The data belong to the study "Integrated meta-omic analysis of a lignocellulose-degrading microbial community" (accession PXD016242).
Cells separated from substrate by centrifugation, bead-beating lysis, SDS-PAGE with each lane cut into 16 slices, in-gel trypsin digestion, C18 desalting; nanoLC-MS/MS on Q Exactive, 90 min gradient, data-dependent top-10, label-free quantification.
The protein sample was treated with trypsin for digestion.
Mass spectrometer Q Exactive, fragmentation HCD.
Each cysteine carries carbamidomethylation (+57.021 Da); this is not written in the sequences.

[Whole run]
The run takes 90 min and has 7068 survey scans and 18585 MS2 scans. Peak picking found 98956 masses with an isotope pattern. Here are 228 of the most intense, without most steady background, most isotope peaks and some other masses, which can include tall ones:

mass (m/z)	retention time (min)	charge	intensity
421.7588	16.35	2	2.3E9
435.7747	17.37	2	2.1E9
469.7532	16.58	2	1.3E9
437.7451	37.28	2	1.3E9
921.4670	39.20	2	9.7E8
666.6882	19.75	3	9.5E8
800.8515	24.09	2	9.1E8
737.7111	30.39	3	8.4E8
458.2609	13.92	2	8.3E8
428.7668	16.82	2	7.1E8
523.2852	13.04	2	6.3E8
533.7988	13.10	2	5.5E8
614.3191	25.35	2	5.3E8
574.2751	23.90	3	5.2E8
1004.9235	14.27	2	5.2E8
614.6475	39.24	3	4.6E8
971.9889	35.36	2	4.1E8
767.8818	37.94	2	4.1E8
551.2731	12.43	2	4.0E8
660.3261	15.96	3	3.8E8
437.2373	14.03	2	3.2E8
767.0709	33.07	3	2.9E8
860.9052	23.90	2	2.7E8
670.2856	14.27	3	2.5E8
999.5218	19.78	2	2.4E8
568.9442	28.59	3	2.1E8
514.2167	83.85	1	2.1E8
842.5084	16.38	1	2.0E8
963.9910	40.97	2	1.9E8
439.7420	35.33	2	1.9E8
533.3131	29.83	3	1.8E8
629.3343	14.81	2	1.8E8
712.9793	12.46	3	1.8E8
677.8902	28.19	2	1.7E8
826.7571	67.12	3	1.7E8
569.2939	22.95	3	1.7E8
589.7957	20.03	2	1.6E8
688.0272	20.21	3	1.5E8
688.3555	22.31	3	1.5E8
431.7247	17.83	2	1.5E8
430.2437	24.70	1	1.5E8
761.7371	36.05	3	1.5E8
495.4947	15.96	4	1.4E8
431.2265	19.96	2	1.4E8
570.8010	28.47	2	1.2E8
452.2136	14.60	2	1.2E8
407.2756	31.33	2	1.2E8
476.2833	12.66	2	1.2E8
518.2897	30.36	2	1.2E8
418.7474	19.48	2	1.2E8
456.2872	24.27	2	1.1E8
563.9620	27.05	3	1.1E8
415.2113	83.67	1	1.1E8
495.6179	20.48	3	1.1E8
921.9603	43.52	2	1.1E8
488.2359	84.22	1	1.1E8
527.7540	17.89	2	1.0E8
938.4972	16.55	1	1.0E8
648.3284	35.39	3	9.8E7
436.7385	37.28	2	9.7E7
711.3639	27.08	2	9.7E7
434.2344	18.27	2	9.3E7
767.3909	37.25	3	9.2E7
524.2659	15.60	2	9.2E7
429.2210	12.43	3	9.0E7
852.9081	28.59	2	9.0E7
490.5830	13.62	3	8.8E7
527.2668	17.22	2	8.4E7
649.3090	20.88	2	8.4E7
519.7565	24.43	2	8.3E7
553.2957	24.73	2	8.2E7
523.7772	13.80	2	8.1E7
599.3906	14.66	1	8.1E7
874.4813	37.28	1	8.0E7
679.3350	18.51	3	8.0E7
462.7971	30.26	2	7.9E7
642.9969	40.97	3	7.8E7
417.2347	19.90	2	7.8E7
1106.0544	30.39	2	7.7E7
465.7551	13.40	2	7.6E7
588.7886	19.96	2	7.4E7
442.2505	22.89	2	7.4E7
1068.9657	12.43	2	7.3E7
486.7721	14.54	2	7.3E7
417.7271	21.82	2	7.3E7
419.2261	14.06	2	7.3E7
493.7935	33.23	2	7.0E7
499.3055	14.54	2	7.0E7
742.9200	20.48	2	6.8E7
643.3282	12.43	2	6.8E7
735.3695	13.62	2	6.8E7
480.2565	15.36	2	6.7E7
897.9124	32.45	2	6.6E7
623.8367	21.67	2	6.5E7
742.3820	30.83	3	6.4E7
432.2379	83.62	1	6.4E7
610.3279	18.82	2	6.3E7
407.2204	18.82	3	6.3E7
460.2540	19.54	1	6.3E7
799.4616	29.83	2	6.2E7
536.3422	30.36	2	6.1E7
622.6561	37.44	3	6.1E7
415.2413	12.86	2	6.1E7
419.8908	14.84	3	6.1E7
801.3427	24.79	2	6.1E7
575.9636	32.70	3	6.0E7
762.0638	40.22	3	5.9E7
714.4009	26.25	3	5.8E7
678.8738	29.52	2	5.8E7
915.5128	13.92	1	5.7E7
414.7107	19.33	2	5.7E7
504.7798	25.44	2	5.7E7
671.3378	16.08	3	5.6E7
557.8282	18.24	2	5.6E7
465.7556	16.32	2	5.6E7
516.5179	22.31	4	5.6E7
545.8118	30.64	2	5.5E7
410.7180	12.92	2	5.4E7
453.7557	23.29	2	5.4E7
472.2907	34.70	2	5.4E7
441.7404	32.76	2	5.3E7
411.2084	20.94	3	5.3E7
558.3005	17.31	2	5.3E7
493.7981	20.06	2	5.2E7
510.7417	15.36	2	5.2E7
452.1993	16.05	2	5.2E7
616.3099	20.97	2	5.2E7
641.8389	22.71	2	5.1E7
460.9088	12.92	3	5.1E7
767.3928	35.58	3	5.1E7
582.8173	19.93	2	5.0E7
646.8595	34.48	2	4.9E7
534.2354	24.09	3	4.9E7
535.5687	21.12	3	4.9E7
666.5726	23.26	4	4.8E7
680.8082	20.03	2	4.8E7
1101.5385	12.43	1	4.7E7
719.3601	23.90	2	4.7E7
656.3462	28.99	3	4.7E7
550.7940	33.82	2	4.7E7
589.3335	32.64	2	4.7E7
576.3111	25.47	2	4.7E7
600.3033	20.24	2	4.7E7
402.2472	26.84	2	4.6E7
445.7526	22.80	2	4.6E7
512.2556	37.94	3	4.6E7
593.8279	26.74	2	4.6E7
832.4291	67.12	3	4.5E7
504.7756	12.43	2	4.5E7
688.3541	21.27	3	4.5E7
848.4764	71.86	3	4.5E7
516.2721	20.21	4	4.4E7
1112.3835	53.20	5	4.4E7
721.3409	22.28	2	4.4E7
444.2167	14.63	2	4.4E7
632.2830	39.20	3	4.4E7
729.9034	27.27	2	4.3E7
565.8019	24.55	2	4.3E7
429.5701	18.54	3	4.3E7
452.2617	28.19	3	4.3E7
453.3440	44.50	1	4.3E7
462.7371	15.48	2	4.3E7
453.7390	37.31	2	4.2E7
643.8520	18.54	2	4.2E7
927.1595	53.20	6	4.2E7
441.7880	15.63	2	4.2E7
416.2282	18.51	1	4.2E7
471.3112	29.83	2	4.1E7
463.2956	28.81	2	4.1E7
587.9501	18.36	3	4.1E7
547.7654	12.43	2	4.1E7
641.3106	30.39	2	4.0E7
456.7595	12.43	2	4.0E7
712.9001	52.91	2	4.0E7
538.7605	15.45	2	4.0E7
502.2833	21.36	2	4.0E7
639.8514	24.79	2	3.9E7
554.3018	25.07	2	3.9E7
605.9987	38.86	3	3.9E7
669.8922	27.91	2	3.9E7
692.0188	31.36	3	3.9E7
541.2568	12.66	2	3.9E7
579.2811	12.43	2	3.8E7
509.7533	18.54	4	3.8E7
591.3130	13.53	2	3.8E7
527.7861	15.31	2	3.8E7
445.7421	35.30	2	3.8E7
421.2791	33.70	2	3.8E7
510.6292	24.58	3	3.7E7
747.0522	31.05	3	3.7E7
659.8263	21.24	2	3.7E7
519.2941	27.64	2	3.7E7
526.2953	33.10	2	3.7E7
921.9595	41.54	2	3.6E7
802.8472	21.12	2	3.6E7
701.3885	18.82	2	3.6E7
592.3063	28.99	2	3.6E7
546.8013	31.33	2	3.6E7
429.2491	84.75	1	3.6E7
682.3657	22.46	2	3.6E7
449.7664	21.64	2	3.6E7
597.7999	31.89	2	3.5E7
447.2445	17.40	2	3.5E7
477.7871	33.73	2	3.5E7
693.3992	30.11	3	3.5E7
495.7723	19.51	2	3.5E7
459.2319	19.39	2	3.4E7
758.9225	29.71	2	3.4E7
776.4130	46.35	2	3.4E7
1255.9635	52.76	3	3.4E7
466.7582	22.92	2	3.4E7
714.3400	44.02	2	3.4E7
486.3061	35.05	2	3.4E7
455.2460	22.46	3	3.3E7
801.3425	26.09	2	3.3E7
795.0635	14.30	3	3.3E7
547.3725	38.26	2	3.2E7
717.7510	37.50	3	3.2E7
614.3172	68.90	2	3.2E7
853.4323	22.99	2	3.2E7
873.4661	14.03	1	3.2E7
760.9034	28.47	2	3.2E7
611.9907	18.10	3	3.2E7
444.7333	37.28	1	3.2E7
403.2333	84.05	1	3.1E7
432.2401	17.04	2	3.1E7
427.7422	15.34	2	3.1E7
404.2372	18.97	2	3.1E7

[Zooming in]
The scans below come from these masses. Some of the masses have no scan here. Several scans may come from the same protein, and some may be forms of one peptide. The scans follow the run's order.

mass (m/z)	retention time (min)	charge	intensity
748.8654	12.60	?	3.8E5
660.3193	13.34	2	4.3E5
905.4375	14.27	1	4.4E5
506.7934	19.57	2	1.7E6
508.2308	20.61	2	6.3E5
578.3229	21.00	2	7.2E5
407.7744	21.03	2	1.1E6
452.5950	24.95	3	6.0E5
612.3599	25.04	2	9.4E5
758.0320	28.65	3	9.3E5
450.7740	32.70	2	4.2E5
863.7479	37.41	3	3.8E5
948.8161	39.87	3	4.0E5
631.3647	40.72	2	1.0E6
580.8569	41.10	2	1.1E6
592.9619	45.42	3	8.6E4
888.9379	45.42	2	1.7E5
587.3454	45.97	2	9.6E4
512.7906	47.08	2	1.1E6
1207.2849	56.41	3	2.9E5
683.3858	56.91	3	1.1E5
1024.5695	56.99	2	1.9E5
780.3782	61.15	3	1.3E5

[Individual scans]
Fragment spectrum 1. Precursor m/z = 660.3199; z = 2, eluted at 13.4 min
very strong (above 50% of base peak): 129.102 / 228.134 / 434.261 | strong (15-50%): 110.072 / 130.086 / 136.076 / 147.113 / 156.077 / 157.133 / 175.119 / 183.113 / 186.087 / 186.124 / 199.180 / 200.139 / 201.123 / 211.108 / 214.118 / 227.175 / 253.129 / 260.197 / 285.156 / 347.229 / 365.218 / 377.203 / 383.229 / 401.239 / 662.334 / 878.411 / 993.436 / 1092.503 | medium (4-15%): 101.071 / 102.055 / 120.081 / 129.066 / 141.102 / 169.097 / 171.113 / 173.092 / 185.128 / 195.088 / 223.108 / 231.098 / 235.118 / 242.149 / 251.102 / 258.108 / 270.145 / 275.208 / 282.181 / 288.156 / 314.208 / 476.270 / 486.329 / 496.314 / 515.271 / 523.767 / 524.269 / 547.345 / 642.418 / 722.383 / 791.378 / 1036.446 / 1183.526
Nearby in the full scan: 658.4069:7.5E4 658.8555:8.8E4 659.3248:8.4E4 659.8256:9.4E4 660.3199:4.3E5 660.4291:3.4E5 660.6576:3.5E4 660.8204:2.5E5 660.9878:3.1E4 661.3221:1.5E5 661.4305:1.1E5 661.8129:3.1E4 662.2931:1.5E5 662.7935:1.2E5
Identified fragments: 147.113 (y1 +K) | 377.203 (y3 +TE) | 476.270 (y4 +V) | 662.334 (y6 +GE) | 791.378 (y7 +E) | 878.411 (y8 +S) | 993.436 (y9 +D) | 1092.503 (y10 +V) | 228.134 (b2 +LN) | 129.102 (y1-H2O) | 130.086 (y1-NH3) | 211.108 (b2-NH3) | 200.139 (a2) | 102.055 (Imm-E)
Suggested sequence: LNVDSEGEVTEK (0.99)

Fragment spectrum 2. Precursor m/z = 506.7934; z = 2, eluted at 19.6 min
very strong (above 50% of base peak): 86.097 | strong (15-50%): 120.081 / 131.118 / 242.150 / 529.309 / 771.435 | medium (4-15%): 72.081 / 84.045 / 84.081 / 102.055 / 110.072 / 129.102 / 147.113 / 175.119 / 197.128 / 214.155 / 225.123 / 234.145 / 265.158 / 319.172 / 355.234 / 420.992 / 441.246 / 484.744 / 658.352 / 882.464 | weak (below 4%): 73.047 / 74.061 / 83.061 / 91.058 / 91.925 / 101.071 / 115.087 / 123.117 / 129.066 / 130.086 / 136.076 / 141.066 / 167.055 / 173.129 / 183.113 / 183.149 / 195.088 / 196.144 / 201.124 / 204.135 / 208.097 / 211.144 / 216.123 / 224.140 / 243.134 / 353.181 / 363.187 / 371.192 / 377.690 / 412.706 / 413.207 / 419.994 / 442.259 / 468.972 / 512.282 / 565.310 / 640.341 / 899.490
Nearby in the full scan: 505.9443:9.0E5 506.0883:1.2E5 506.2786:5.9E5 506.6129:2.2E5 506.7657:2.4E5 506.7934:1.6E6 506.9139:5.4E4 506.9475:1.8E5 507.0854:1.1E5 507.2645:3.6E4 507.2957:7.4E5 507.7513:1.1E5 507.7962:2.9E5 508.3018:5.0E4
Identified fragments: 175.119 (y1 +R) | 319.172 (y3 +GS) | 529.309 (y5 +PI) | 265.158 (y5++) | 658.352 (y6 +E) | 771.435 (y7 +L) | 899.490 (y8 +Q) | 242.150 (b2 +IQ) | 355.234 (b3 +L) | 512.282 (y5-NH3) | 640.341 (y6-H2O) | 882.464 (y8-NH3) | 441.246 (y8-H2O++) | 224.140 (b2-H2O) | 225.123 (b2-NH3) | 214.155 (a2) | 183.149 (int(PI-CO)) | 211.144 (int(PI)) | 243.134 (int(LE)) | 353.181 (int(QLE-H2O)) | 371.192 (int(QLE)) | 84.045 (Imm-E-H2O) | 86.097 (Imm-L/I) | 101.071 (Imm-Q) | 102.055 (Imm-E)
Suggested sequence: IQLEPIGSR (0.99)

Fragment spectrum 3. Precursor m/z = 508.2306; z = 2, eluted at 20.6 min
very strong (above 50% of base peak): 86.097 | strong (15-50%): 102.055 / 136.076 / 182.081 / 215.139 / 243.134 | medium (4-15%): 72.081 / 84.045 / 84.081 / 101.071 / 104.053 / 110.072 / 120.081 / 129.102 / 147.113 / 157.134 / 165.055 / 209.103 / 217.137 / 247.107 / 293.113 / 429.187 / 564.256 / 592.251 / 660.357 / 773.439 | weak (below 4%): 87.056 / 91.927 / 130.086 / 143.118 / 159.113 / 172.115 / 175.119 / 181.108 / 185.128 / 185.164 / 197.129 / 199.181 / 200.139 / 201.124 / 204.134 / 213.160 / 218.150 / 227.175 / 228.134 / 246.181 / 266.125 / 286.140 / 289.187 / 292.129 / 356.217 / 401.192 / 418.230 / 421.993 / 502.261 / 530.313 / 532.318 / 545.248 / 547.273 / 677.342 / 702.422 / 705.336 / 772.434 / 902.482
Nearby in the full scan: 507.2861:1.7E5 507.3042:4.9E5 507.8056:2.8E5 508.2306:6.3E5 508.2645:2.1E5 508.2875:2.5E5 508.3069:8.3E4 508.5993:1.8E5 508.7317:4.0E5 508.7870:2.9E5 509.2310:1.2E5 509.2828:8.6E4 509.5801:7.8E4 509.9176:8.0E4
Identified fragments: none made
Suggested sequence: no peptide assigned
Part of the spectrum fits: IEILEEAAK, charge 2, m/z 508.29; its peaks: 147.113 (y1) | 218.150 (y2) | 243.134 (b2) | 289.187 (y3) | 356.217 (b3) | 418.230 (y4) | 547.273 (y5) | 660.357 (y6) | 773.439 (y7) | 902.482 (y8)

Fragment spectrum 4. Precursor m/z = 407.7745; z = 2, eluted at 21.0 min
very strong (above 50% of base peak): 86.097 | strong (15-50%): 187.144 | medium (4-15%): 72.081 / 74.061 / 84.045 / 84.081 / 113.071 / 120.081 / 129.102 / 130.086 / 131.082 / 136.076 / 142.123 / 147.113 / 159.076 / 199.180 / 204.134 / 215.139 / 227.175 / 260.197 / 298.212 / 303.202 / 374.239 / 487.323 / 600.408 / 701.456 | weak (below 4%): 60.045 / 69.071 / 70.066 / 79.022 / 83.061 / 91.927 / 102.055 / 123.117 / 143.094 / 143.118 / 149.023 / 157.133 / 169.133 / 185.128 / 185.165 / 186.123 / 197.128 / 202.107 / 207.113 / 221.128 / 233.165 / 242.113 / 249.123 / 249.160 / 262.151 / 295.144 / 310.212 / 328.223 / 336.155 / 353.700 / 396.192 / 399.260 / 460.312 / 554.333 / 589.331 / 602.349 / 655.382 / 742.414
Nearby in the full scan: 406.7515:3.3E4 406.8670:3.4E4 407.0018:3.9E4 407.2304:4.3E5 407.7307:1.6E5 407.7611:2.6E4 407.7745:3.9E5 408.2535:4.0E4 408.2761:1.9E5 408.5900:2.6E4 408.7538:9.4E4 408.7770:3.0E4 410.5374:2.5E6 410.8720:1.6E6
Identified fragments: 147.113 (y1 +K) | 204.134 (y2 +G) | 303.202 (y3 +V) | 374.239 (y4 +A) | 487.323 (y5 +I) | 600.408 (y6 +I) | 701.456 (y7 +T) | 215.139 (b2 +IT) | 328.223 (b3 +I) | 129.102 (y1-H2O) | 130.086 (y1-NH3) | 186.123 (y2-H2O) | 197.128 (b2-H2O) | 310.212 (b3-H2O) | 187.144 (a2) | 399.260 (precursor-NH3++) | 157.133 (int(IA-CO)) | 185.128 (int(IA)) | 199.180 (int(II-CO)) | 227.175 (int(II)) | 298.212 (int(IIA)) | 72.081 (Imm-V) | 74.061 (Imm-T) | 84.081 (Imm-K-NH3) | 86.097 (Imm-L/I)
Suggested sequence: ITIIAVGK (0.99)

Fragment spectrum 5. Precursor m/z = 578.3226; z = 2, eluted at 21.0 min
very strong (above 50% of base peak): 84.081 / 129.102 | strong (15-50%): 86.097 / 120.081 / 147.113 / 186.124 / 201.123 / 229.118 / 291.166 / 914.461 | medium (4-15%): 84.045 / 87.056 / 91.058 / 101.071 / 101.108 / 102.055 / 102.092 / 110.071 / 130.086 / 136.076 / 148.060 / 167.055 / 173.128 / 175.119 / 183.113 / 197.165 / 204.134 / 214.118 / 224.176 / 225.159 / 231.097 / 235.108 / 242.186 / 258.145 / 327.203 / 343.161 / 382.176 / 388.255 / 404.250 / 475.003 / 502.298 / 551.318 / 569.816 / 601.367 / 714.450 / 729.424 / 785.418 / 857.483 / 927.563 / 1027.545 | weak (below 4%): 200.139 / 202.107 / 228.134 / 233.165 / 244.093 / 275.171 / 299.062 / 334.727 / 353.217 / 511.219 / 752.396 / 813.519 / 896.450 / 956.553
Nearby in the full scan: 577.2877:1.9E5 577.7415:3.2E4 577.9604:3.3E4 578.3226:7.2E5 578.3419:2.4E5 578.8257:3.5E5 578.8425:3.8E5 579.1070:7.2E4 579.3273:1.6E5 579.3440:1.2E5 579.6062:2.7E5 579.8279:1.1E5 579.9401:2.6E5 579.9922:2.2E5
Identified fragments: 147.113 (y1 +K) | 204.134 (y2 +G) | 291.166 (y3 +S) | 404.250 (y4 +I) | 551.318 (y5 +F) | 785.418 (y7 +SF) | 914.461 (y8 +E) | 1027.545 (y9 +L) | 242.186 (b2 +KL) | 752.396 (b6) | 129.102 (y1-H2O) | 130.086 (y1-NH3) | 186.124 (y2-H2O) | 896.450 (y8-H2O) | 224.176 (b2-H2O) | 225.159 (b2-NH3) | 353.217 (b3-H2O) | 101.108 (a1) | 569.816 (precursor-NH3++) | 258.145 (int(ISG)) | 382.176 (int(SFF)) | 511.219 (int(ESFF)) | 84.045 (Imm-E-H2O) | 84.081 (Imm-K-NH3) | 86.097 (Imm-L/I) | 102.055 (Imm-E) | 120.081 (Imm-F)
Suggested sequence: KLESFFISGK (0.99)

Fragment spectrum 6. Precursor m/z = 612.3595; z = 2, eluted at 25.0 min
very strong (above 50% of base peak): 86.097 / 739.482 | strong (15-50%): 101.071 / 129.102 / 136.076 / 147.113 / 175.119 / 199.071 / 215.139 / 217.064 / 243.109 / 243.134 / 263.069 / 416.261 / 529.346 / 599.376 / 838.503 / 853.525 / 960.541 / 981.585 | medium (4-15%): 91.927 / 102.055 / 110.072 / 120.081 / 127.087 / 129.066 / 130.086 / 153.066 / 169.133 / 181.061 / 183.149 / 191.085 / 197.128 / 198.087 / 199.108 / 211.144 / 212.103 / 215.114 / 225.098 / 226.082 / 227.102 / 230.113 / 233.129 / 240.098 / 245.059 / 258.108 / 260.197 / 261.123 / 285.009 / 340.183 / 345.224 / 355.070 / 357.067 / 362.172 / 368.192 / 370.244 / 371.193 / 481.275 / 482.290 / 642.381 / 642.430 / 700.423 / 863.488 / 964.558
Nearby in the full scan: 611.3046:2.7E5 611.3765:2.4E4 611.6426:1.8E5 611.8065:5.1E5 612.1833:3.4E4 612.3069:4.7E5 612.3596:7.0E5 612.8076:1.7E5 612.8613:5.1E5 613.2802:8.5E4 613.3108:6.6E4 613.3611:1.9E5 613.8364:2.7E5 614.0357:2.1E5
Identified fragments: 175.119 (y1 +R) | 345.224 (y3 +AV) | 416.261 (y4 +A) | 529.346 (y5 +I) | 642.430 (y6 +I) | 739.482 (y7 +P) | 370.244 (y7++) | 853.525 (y8 +N) | 981.585 (y9 +Q) | 243.134 (b2 +IE) | 371.193 (b3 +Q) | 964.558 (y9-NH3) | 215.139 (a2) | 183.149 (int(PI-CO)) | 211.144 (int(PI)) | 212.103 (int(NP)) | 215.114 (int(QN-CO)) | 230.113 (int(EQ-CO)) | 240.098 (int(EQ-H2O)) | 243.109 (int(QN)) | 258.108 (int(EQ)) | 86.097 (Imm-L/I) | 101.071 (Imm-Q) | 102.055 (Imm-E)
Suggested sequence: IEQNPIIAAVR (0.99)

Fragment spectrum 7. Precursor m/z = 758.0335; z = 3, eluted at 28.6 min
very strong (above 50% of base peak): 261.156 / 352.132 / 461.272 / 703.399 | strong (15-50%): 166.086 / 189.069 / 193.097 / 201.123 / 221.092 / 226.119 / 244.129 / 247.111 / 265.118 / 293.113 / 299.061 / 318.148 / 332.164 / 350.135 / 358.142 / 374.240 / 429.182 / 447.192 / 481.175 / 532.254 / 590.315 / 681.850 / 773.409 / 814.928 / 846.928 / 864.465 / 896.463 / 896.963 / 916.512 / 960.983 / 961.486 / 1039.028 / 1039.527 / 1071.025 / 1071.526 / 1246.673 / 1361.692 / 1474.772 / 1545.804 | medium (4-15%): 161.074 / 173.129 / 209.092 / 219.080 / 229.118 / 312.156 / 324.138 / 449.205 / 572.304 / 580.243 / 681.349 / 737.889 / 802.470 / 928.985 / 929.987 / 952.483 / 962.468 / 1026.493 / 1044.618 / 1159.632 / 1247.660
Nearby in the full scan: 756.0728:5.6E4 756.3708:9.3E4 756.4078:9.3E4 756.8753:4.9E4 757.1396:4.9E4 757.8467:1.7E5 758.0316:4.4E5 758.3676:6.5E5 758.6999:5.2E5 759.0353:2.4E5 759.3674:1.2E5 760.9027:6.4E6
Identified fragments: none made
Suggested sequence: no reliable match

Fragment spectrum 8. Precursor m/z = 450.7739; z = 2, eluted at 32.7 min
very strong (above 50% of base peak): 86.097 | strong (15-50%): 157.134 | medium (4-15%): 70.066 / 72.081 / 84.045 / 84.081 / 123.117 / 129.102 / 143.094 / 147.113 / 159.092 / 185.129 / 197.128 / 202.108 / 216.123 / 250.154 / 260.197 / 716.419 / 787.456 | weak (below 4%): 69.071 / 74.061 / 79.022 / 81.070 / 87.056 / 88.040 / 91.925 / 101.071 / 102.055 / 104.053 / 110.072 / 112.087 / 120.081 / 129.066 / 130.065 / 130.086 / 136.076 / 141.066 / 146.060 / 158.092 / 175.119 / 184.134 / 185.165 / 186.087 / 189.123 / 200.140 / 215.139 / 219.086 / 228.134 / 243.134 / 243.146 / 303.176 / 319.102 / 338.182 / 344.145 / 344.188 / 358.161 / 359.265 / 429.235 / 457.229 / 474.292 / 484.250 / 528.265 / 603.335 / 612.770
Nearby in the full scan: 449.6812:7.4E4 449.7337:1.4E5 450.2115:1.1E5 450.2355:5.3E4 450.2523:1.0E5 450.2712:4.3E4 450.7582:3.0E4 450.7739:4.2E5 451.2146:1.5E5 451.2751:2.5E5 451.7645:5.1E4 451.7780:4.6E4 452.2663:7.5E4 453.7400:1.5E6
Identified fragments: 147.113 (y1 +K) | 260.197 (y2 +L) | 359.265 (y3 +V) | 474.292 (y4 +D) | 603.335 (y5 +E) | 716.419 (y6 +L) | 787.456 (y7 +A) | 185.129 (b2 +LA) | 129.102 (y1-H2O) | 130.086 (y1-NH3) | 157.134 (a2) | 215.139 (int(LE-CO)) | 243.134 (int(LE)) | 344.145 (int(EDV)) | 358.161 (int(LED)) | 457.229 (int(LEDV)) | 72.081 (Imm-V) | 84.045 (Imm-E-H2O) | 84.081 (Imm-K-NH3) | 86.097 (Imm-L/I) | 88.040 (Imm-D) | 102.055 (Imm-E)
Suggested sequence: LALEDVLK (0.99)

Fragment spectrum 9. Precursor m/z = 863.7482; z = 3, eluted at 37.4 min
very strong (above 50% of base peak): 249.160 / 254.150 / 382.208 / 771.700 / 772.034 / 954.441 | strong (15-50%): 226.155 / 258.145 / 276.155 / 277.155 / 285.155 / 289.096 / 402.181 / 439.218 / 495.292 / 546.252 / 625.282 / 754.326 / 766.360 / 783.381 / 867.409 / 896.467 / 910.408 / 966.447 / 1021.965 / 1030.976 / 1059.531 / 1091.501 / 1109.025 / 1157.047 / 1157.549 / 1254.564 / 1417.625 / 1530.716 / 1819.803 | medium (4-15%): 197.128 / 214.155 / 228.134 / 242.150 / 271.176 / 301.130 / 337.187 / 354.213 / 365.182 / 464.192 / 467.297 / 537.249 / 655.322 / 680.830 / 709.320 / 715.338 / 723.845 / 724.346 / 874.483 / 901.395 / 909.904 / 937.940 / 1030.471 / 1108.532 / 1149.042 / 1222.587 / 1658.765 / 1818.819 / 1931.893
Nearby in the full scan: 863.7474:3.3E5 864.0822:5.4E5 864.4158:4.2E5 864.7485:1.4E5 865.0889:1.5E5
Identified fragments: none made
Suggested sequence: no peptide assigned

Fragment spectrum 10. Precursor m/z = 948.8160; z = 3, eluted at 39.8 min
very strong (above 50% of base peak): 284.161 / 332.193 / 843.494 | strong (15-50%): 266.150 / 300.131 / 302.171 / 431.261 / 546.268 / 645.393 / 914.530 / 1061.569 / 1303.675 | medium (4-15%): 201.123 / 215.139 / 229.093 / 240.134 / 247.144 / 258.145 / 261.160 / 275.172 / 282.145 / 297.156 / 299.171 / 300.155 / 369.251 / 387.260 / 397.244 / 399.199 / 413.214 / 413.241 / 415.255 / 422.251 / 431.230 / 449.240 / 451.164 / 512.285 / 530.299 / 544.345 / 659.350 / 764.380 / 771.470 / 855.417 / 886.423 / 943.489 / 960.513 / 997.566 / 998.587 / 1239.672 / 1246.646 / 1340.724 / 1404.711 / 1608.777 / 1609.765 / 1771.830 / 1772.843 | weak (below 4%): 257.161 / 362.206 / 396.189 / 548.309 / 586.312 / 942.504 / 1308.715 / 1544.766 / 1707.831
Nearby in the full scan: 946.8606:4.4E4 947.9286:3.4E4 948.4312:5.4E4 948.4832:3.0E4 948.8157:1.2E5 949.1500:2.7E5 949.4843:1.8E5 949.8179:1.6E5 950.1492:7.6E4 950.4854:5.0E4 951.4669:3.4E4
Identified fragments: 275.172 (y2 +QK) | 332.193 (y3 +G) | 431.261 (y4 +V) | 544.345 (y5 +L) | 645.393 (y6 +T) | 843.494 (y8 +PT) | 422.251 (y8++) | 914.530 (y9 +A) | 1061.569 (y10 +M(ox)) | 1246.646 (y12 +GQ) | 1303.675 (y13 +G) | 1404.711 (y14 +T) | 1608.777 (y16 +GM(ox)) | 1771.830 (y17 +Y) | 886.423 (y17++) | 201.123 (b2 +IS) | 302.171 (b3 +T) | 415.255 (b4 +I) | 960.513 (b9) | 257.161 (y2-H2O) | 258.145 (y2-NH3) | 413.241 (y8-H2O++) | 997.566 (y10-CH4SO) | 586.312 (y11-H2O++) | 1239.672 (y13-CH4SO) | 1340.724 (y14-CH4SO) | 1544.766 (y16-CH4SO) | 1707.831 (y17-CH4SO) | 284.161 (b3-H2O) | 397.244 (b4-H2O) | 942.504 (b9-H2O) | 943.489 (b9-NH3) | 387.260 (a4) | 215.139 (int(TI)) | 229.093 (int(NN)) | 247.144 (int(FV)) | 261.160 (int(IF)) | 282.145 (int(PTT-H2O)) | 299.171 (int(NAI)) | 300.131 (int(NNA)) | 300.155 (int(PTT)) | 362.206 (int(TIF)) | 399.199 (int(VNNA)) | 413.214 (int(NNAI)) | 449.240 (int(STIF)) | 1772.843 (y17 13C)
Suggested sequence: ISTIFVNNAIYGM(ox)TGGQM(ox)APTTLVGQK (0.99)

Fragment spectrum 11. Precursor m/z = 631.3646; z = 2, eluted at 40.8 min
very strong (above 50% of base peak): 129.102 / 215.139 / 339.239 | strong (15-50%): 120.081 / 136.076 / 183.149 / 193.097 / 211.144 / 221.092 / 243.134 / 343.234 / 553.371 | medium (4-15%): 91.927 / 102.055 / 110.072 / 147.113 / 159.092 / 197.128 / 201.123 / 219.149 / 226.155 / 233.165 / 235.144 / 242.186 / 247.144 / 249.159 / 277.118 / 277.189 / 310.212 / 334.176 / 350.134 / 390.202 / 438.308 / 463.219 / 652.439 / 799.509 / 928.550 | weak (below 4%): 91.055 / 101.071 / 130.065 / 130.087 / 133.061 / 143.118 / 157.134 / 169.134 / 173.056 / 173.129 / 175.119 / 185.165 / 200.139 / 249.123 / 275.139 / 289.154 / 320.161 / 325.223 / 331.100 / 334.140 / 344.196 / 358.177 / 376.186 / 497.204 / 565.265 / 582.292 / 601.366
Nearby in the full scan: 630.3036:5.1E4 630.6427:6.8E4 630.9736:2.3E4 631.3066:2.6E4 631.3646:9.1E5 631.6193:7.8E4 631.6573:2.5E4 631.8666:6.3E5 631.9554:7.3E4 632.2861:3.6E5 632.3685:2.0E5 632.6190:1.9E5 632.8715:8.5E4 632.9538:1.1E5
Identified fragments: 215.139 (y2 +PV) | 343.234 (y3 +K) | 553.371 (y5 +PI) | 277.189 (y5++) | 652.439 (y6 +V) | 799.509 (y7 +F) | 928.550 (y8 +E) | 221.092 (b2 +GY) | 334.176 (b3 +I) | 463.219 (b4 +E) | 197.128 (y2-H2O) | 325.223 (y3-H2O) | 438.308 (y4-H2O) | 193.097 (a2) | 183.149 (int(PI-CO)) | 211.144 (int(PI)) | 219.149 (int(FV-CO)) | 226.155 (int(KP)) | 242.186 (int(IK)) | 243.134 (int(IE)) | 247.144 (int(FV)) | 249.123 (int(EF-CO)) | 277.118 (int(EF)) | 310.212 (int(VPI)) | 339.239 (int(PIK)) | 344.196 (int(FVP)) | 358.177 (int(EFV-H2O)) | 376.186 (int(EFV)) | 390.202 (int(IEF)) | 102.055 (Imm-E) | 120.081 (Imm-F) | 136.076 (Imm-Y)
Suggested sequence: GYIEFVPIKPV (0.99)

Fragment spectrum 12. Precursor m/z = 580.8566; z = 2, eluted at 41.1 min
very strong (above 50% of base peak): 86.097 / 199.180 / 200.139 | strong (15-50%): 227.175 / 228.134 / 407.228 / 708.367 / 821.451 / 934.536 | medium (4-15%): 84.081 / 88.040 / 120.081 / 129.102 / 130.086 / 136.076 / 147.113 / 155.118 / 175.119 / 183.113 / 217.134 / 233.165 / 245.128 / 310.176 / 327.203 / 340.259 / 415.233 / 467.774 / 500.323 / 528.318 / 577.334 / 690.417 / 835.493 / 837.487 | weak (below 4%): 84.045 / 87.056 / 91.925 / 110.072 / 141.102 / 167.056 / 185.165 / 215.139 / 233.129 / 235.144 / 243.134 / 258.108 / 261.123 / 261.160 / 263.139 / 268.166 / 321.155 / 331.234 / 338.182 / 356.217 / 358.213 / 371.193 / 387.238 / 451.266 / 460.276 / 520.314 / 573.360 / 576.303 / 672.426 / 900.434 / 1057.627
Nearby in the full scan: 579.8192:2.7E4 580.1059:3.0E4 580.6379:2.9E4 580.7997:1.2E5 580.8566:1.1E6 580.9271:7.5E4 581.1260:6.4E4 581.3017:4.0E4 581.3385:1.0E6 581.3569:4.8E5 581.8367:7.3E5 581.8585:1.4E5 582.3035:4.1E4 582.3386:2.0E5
Identified fragments: 175.119 (y1 +R) | 338.182 (y2 +Y) | 451.266 (y3 +L) | 708.367 (y5 +EQ) | 821.451 (y6 +L) | 934.536 (y7 +L) | 467.774 (y7++) | 227.175 (b2 +LI) | 340.259 (b3 +L) | 321.155 (y2-NH3) | 199.180 (a2) | 215.139 (int(LE-CO)) | 243.134 (int(LE)) | 258.108 (int(EQ)) | 356.217 (int(LLE)) | 371.193 (int(LEQ)) | 84.045 (Imm-E-H2O) | 86.097 (Imm-L/I) | 136.076 (Imm-Y)
Suggested sequence: LILLEQLYR (0.95)
Apparently also in the isolation window: NLPFIGIPYK, charge 2, m/z 581.34; its peaks: 147.113 (y1) | 228.134 (b2) | 310.176 (y2) | 407.228 (y3) | 520.314 (y4) | 577.334 (y5) | 690.417 (y6) | 837.487 (y7)

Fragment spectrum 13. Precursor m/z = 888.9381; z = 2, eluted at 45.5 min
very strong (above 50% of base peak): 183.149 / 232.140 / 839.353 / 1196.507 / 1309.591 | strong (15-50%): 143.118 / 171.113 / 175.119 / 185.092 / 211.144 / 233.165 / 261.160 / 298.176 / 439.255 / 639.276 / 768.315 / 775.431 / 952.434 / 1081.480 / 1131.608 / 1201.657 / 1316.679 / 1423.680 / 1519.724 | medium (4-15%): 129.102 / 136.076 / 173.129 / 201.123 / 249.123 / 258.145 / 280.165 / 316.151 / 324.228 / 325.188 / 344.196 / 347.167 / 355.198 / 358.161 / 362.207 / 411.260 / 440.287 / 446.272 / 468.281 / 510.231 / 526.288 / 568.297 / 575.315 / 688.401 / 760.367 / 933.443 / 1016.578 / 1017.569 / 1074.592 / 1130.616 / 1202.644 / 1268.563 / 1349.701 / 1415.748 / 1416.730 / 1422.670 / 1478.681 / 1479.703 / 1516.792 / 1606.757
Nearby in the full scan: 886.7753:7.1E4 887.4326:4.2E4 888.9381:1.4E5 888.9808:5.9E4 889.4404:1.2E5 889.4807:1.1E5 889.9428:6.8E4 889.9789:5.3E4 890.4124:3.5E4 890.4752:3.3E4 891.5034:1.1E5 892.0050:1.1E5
Identified fragments: 175.119 (y1 +R) | 232.140 (y2 +G) | 347.167 (y3 +D) | 510.231 (y4 +Y) | 639.276 (y5 +E) | 768.315 (y6 +E) | 839.353 (y7 +A) | 952.434 (y8 +L) | 1081.480 (y9 +E) | 1196.507 (y10 +D) | 1309.591 (y11 +I) | 1422.670 (y12 +I) | 1519.724 (y13 +P) | 760.367 (y13++) | 1606.757 (y14 +S) | 171.113 (b2 +AV) | 258.145 (b3 +S) | 355.198 (b4 +P) | 468.281 (b5 +I) | 143.118 (a2) | 440.287 (a5) | 183.149 (int(PI-CO)) | 185.092 (int(SP)) | 211.144 (int(PI)) | 280.165 (int(SPI-H2O)) | 298.176 (int(SPI)) | 324.228 (int(PII)) | 358.161 (int(IDE)) | 411.260 (int(SPII)) | 439.255 (int(PIID)) | 568.297 (int(PIIDE)) | 136.076 (Imm-Y) | 1423.680 (y12 13C)
Suggested sequence: AVSPIIDELAEEYDGR (0.99)

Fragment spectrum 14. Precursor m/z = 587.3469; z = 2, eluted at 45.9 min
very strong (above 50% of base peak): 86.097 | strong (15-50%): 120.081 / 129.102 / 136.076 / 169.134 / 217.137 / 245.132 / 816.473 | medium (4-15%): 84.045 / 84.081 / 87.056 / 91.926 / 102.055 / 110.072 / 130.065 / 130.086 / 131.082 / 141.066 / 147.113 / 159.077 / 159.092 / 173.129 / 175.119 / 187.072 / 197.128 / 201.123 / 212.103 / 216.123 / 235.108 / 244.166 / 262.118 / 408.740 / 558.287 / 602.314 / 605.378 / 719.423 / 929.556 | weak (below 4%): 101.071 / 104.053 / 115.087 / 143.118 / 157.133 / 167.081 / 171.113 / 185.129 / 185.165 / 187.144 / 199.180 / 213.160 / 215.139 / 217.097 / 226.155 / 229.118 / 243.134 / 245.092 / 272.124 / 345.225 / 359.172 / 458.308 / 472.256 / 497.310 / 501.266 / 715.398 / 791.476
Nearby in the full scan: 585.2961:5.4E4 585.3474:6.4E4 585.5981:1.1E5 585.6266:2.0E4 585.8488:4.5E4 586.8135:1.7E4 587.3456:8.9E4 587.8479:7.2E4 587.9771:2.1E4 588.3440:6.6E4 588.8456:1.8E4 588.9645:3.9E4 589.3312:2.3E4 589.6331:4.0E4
Identified fragments: 175.119 (y1 +R) | 345.225 (y3 +VA) | 458.308 (y4 +L) | 605.378 (y5 +F) | 719.423 (y6 +N) | 816.473 (y7 +P) | 408.740 (y7++) | 929.556 (y8 +L) | 245.132 (b2 +LM) | 217.137 (a2) | 143.118 (int(VA-CO)) | 171.113 (int(VA)) | 185.165 (int(LV-CO)) | 212.103 (int(PN)) | 213.160 (int(LV)) | 262.118 (int(NF)) | 359.172 (int(PNF)) | 472.256 (int(LPNF)) | 86.097 (Imm-L/I) | 87.056 (Imm-N) | 104.053 (Imm-M) | 120.081 (Imm-F)
Suggested sequence: LMLPNFLVAR (0.95)

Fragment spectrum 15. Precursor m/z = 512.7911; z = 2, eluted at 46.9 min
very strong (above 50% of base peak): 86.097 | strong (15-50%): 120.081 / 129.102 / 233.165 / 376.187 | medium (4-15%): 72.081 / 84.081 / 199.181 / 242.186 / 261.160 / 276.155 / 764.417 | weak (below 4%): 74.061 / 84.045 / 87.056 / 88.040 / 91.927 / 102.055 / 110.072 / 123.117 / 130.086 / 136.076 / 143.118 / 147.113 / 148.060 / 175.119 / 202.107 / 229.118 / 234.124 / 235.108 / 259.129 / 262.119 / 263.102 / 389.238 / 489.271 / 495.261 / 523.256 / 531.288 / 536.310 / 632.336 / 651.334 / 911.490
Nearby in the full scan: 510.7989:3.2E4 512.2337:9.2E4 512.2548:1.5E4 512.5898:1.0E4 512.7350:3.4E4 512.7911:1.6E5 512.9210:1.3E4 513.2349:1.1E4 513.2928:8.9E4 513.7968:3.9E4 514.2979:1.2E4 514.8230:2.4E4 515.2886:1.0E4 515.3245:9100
Identified fragments: 148.060 (y1 +E) | 276.155 (y2 +K) | 389.238 (y3 +L) | 536.310 (y4 +F) | 651.334 (y5 +D) | 764.417 (y6 +L) | 911.490 (y7 +F) | 261.160 (b2 +IF) | 489.271 (b4 +LD) | 259.129 (y2-NH3) | 233.165 (a2) | 229.118 (int(LD)) | 235.108 (int(DF-CO)) | 242.186 (int(LK)) | 263.102 (int(DF)) | 376.187 (int(FLD)) | 523.256 (int(FLDF)) | 84.045 (Imm-E-H2O) | 84.081 (Imm-K-NH3) | 86.097 (Imm-L/I) | 88.040 (Imm-D) | 102.055 (Imm-E) | 120.081 (Imm-F)
Suggested sequence: IFLDFLKE (0.98)

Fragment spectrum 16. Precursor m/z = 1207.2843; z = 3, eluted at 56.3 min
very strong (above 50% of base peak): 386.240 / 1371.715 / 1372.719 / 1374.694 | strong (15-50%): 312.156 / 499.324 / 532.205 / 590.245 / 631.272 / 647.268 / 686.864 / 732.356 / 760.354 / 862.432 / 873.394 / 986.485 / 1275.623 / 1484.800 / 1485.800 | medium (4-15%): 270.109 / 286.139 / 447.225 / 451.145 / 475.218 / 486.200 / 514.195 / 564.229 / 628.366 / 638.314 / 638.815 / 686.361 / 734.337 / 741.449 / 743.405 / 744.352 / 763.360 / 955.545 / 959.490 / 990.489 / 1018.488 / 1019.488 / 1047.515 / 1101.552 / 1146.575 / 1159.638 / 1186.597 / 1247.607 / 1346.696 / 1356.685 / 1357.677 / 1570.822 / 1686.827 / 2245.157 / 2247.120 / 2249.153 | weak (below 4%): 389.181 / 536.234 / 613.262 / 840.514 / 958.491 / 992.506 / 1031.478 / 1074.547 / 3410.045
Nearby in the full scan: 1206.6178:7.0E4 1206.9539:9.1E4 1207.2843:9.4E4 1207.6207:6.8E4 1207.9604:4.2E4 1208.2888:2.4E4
Identified fragments: 386.240 (y4) | 499.324 (y5 +L) | 628.366 (y6 +E) | 741.449 (y7 +I) | 840.514 (y8 +V) | 955.545 (y9 +D) | 1159.638 (y11 +GF) | 1371.715 (y13 +PD) | 686.361 (y13++) | 1484.800 (y14 +I) | 763.360 (b7) | 862.432 (b8 +V) | 990.489 (b9 +Q) | 1047.515 (b10 +G) | 1146.575 (b11 +V) | 1275.623 (b12 +E) | 638.314 (b12++) | 1374.694 (b13 +V) | 1570.822 (b15 +PV) | 2247.120 (b21) | 958.491 (y18-NH3++) | 1356.685 (b13-H2O) | 1346.696 (a13) | 270.109 (int(PDG)) | 286.139 (int(GVE)) | 312.156 (int(PVD)) | 451.145 (int(DYDG)) | 475.218 (int(PVDY)) | 532.205 (int(PDGFD)) | 590.245 (int(PVDYD)) | 631.272 (int(PDGFDV)) | 647.268 (int(PVDYDG)) | 638.815 (b12++ 13C) | 686.864 (y13++ 13C) | 1357.677 (b13-H2O 13C) | 1372.719 (y13 13C) | 1485.800 (y14 13C)
Suggested sequence: KPGTSEYVQGVEVPVDYDGIIPDGFDVIELPAAK with an M+2 precursor (0.99)

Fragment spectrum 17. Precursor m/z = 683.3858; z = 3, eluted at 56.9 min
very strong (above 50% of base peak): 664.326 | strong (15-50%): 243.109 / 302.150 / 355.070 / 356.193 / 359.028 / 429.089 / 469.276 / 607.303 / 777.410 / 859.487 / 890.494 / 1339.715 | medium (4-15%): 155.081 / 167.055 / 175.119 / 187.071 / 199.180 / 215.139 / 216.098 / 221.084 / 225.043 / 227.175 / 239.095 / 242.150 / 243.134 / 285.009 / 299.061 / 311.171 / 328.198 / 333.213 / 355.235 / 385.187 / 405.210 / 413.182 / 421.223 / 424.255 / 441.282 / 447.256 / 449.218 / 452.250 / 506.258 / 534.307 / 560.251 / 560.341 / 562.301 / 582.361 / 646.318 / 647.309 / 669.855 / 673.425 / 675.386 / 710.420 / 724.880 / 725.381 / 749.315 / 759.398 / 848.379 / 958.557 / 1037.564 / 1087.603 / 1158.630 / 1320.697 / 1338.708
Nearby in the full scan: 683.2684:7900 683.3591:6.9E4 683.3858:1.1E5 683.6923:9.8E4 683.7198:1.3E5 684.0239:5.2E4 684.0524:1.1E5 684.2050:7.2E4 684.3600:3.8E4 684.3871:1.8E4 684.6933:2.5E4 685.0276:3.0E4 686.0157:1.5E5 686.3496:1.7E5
Identified fragments: 175.119 (y1 +R) | 405.210 (y3 +TE) | 506.258 (y4 +T) | 607.303 (y5 +T) | 664.326 (y6 +G) | 777.410 (y7 +L) | 890.494 (y8 +L) | 1037.564 (y9 +F) | 1338.708 (y12 +PGF) | 669.855 (y12++) | 243.109 (b3 +GGQ) | 356.193 (b4 +L) | 469.276 (b5 +I) | 582.361 (b6 +L) | 710.420 (b7 +Q) | 1158.630 (b11) | 646.318 (y6-H2O) | 759.398 (y7-H2O) | 1320.697 (y12-H2O) | 724.880 (y13-H2O++) | 452.250 (b5-NH3) | 328.198 (a4) | 441.282 (a5) | 155.081 (int(PG)) | 199.180 (int(LI-CO)) | 227.175 (int(LI)) | 242.150 (int(QL)) | 302.150 (int(PGF)) | 355.235 (int(QLI)) | 449.218 (int(PGFF)) | 562.301 (int(PGFFL)) | 675.386 (int(PGFFLL)) | 725.381 (y13-H2O++ 13C) | 1339.715 (y12 13C)
Suggested sequence: GGQLILQPGFFLLGTTTER (0.90)

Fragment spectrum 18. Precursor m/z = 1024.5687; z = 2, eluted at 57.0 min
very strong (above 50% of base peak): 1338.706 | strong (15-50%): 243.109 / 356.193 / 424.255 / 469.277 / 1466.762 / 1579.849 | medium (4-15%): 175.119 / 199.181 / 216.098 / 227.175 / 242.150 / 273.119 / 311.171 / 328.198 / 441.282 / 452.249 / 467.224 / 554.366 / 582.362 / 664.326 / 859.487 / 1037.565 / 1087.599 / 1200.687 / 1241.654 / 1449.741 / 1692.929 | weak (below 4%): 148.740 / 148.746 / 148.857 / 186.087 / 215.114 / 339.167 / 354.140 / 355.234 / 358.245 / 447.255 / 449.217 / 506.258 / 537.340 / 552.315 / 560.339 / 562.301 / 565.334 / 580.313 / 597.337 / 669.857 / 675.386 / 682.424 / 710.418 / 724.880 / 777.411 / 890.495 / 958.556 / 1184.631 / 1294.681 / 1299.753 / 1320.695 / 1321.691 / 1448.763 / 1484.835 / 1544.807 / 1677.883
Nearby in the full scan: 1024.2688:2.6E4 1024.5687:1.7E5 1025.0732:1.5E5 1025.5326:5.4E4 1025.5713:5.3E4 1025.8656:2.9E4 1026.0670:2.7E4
Same neutral mass as scan 17, in a different charge state and at about the same time. The peaks in common include scan 17's y1, y4, y6, y7, y8, y9, y12 and y12++.
Identified fragments: 175.119 (y1 +R) | 506.258 (y4 +TTE) | 664.326 (y6 +GT) | 777.411 (y7 +L) | 890.495 (y8 +L) | 1037.565 (y9 +F) | 1184.631 (y10 +F) | 1241.654 (y11 +G) | 1338.706 (y12 +P) | 669.857 (y12++) | 1466.762 (y13 +Q) | 1579.849 (y14 +L) | 1692.929 (y15 +I) | 243.109 (b3 +GGQ) | 356.193 (b4 +L) | 469.277 (b5 +I) | 582.362 (b6 +L) | 710.418 (b7 +Q) | 1320.695 (y12-H2O) | 1321.691 (y12-NH3) | 1448.763 (y13-H2O) | 1449.741 (y13-NH3) | 724.880 (y13-H2O++) | 339.167 (b4-NH3) | 452.249 (b5-NH3) | 565.334 (b6-NH3) | 215.114 (a3) | 328.198 (a4) | 441.282 (a5) | 554.366 (a6) | 682.424 (a7) | 186.087 (int(GQ)) | 199.181 (int(LI-CO)) | 227.175 (int(LI)) | 242.150 (int(QL)) | 355.234 (int(QLI)) | 449.217 (int(PGFF)) | 562.301 (int(PGFFL)) | 675.386 (int(PGFFLL))
Suggested sequence: GGQLILQPGFFLLGTTTER (0.99)
Apparently also in the isolation window: SQGVETM(ox)VLEVGELLNSVK, charge 2, m/z 1024.53; its peaks: 216.098 (b2) | 273.119 (b3) | 447.255 (y4) | 560.339 (y5) | 859.487 (y8) | 958.556 (y9) | 1087.599 (y10) | 1200.687 (y11) | 1299.753 (y12)

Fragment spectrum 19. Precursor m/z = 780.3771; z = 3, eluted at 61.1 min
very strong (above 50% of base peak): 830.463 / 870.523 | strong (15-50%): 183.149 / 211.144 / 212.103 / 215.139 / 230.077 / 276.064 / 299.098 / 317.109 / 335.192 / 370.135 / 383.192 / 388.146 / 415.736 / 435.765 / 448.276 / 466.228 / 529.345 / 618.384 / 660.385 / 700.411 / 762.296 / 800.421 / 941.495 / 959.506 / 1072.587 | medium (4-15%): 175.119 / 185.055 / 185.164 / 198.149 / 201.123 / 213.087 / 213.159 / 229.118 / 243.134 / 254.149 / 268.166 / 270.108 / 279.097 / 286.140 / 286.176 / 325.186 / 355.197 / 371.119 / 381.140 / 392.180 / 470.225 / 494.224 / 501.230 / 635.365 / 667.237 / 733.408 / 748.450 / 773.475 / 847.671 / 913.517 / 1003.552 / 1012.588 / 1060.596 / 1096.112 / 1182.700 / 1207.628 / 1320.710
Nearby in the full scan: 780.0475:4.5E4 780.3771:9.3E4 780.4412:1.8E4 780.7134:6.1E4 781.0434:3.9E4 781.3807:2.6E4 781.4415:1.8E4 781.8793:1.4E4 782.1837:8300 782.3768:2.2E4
Identified fragments: 335.192 (y3 +STK) | 448.276 (y4 +I) | 618.384 (y6 +GI) | 733.408 (y7 +D) | 830.463 (y8 +P) | 415.736 (y8++) | 959.506 (y9 +Q(deam)) | 1072.587 (y10 +I) | 230.077 (b2 +DN) | 317.109 (b3 +S) | 388.146 (b4 +A) | 501.230 (b5 +I) | 941.495 (y9-H2O) | 299.098 (b3-H2O) | 370.135 (b4-H2O) | 371.119 (b4-NH3) | 762.296 (b7-NH3) | 185.164 (int(VI-CO)) | 201.123 (int(IS)) | 213.087 (int(PD)) | 213.159 (int(VI)) | 215.139 (int(IQ(deam)-CO)) | 229.118 (int(ID)) | 243.134 (int(IQ(deam))) | 270.108 (int(PDG)) | 276.064 (int(CD)) | 279.097 (int(DY)) | 286.140 (int(DGI)) | 383.192 (int(PDGI)) | 392.180 (int(IDY))
Suggested sequence: DNSAIDYICDVIQ(deam)PDGIISTK with an M+1 precursor (0.90)

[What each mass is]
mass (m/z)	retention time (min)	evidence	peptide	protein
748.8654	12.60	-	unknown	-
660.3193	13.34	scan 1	LNVDSEGEVTEK	Thioredoxin (A3DCB9)
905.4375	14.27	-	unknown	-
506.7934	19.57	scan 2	IQLEPIGSR	Transcriptional regulator (A3DFI4)
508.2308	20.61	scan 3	unknown	-
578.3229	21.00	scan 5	KLESFFISGK	rlmH
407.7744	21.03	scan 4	ITIIAVGK	rlmH
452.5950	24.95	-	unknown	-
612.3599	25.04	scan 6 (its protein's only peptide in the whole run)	IEQNPIIAAVR	Glycerol-3-phosphate responsive antiterminator, GlpP (L7VM46) (rests on one peptide)
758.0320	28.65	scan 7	unknown	-
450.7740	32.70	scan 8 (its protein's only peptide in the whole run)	LALEDVLK	Extracellular solute-binding protein family 3 (A3DJ59) (rests on one peptide)
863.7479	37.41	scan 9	unknown	-
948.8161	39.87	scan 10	ISTIFVNNAIYGM(ox)TGGQM(ox)APTTLVGQK	2-oxoglutarate ferredoxin oxidoreductase subunit beta (A0A1H2VCW9)
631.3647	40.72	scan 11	GYIEFVPIKPV	Transcriptional regulator (A3DFI4)
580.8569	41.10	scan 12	LILLEQLYR	rlmH
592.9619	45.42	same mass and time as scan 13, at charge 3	AVSPIIDELAEEYDGR	Thioredoxin (A3DCB9)
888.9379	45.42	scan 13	AVSPIIDELAEEYDGR	Thioredoxin (A3DCB9)
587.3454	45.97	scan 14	LMLPNFLVAR	dcd
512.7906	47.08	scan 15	IFLDFLKE	dcd
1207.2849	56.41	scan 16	KPGTSEYVQGVEVPVDYDGIIPDGFDVIELPAAK with an M+2 precursor	Transcriptional regulator (A3DFI4)
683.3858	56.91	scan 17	GGQLILQPGFFLLGTTTER	dcd
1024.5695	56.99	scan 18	GGQLILQPGFFLLGTTTER	dcd
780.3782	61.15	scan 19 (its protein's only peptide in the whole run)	DNSAIDYICDVIQ(deam)PDGIISTK with an M+1 precursor	Glycerol-3-phosphate responsive antiterminator, GlpP (L7VM46) (rests on one peptide)

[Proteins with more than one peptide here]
- Scans 1 and 13: 2 peptides of Thioredoxin (Cthe_0360, A3DCB9, Acetivibrio thermocellus). These scans cover residues 39-54 and 60-71 of its 109 residues.
- Scans 2, 11 and 16: 3 peptides of Transcriptional regulator (Cthe_1484, A3DFI4, Acetivibrio thermocellus). These scans cover residues 140-173 and 217-236 of its 236 residues.
- Scans 4, 5 and 12: 3 peptides of Ribosomal RNA large subunit methyltransferase H (rlmH, A3DHU9, Acetivibrio thermocellus). These scans cover residues 3-10, 91-100 and 139-147 of its 159 residues.
- Scans 6 and 19: 2 peptides of Glycerol-3-phosphate responsive antiterminator, GlpP (Cst_c08150, L7VM46, Thermoclostridium stercorarium). These scans cover residues 10-20 and 73-93 of its 189 residues.
- Scans 14, 15, 17 and 18: 3 peptides of dCTP deaminase, dUMP-forming (dcd, B5Y8K7, Coprothermobacter proteolyticus). These scans cover residues 69-97 and 179-186 of its 186 residues.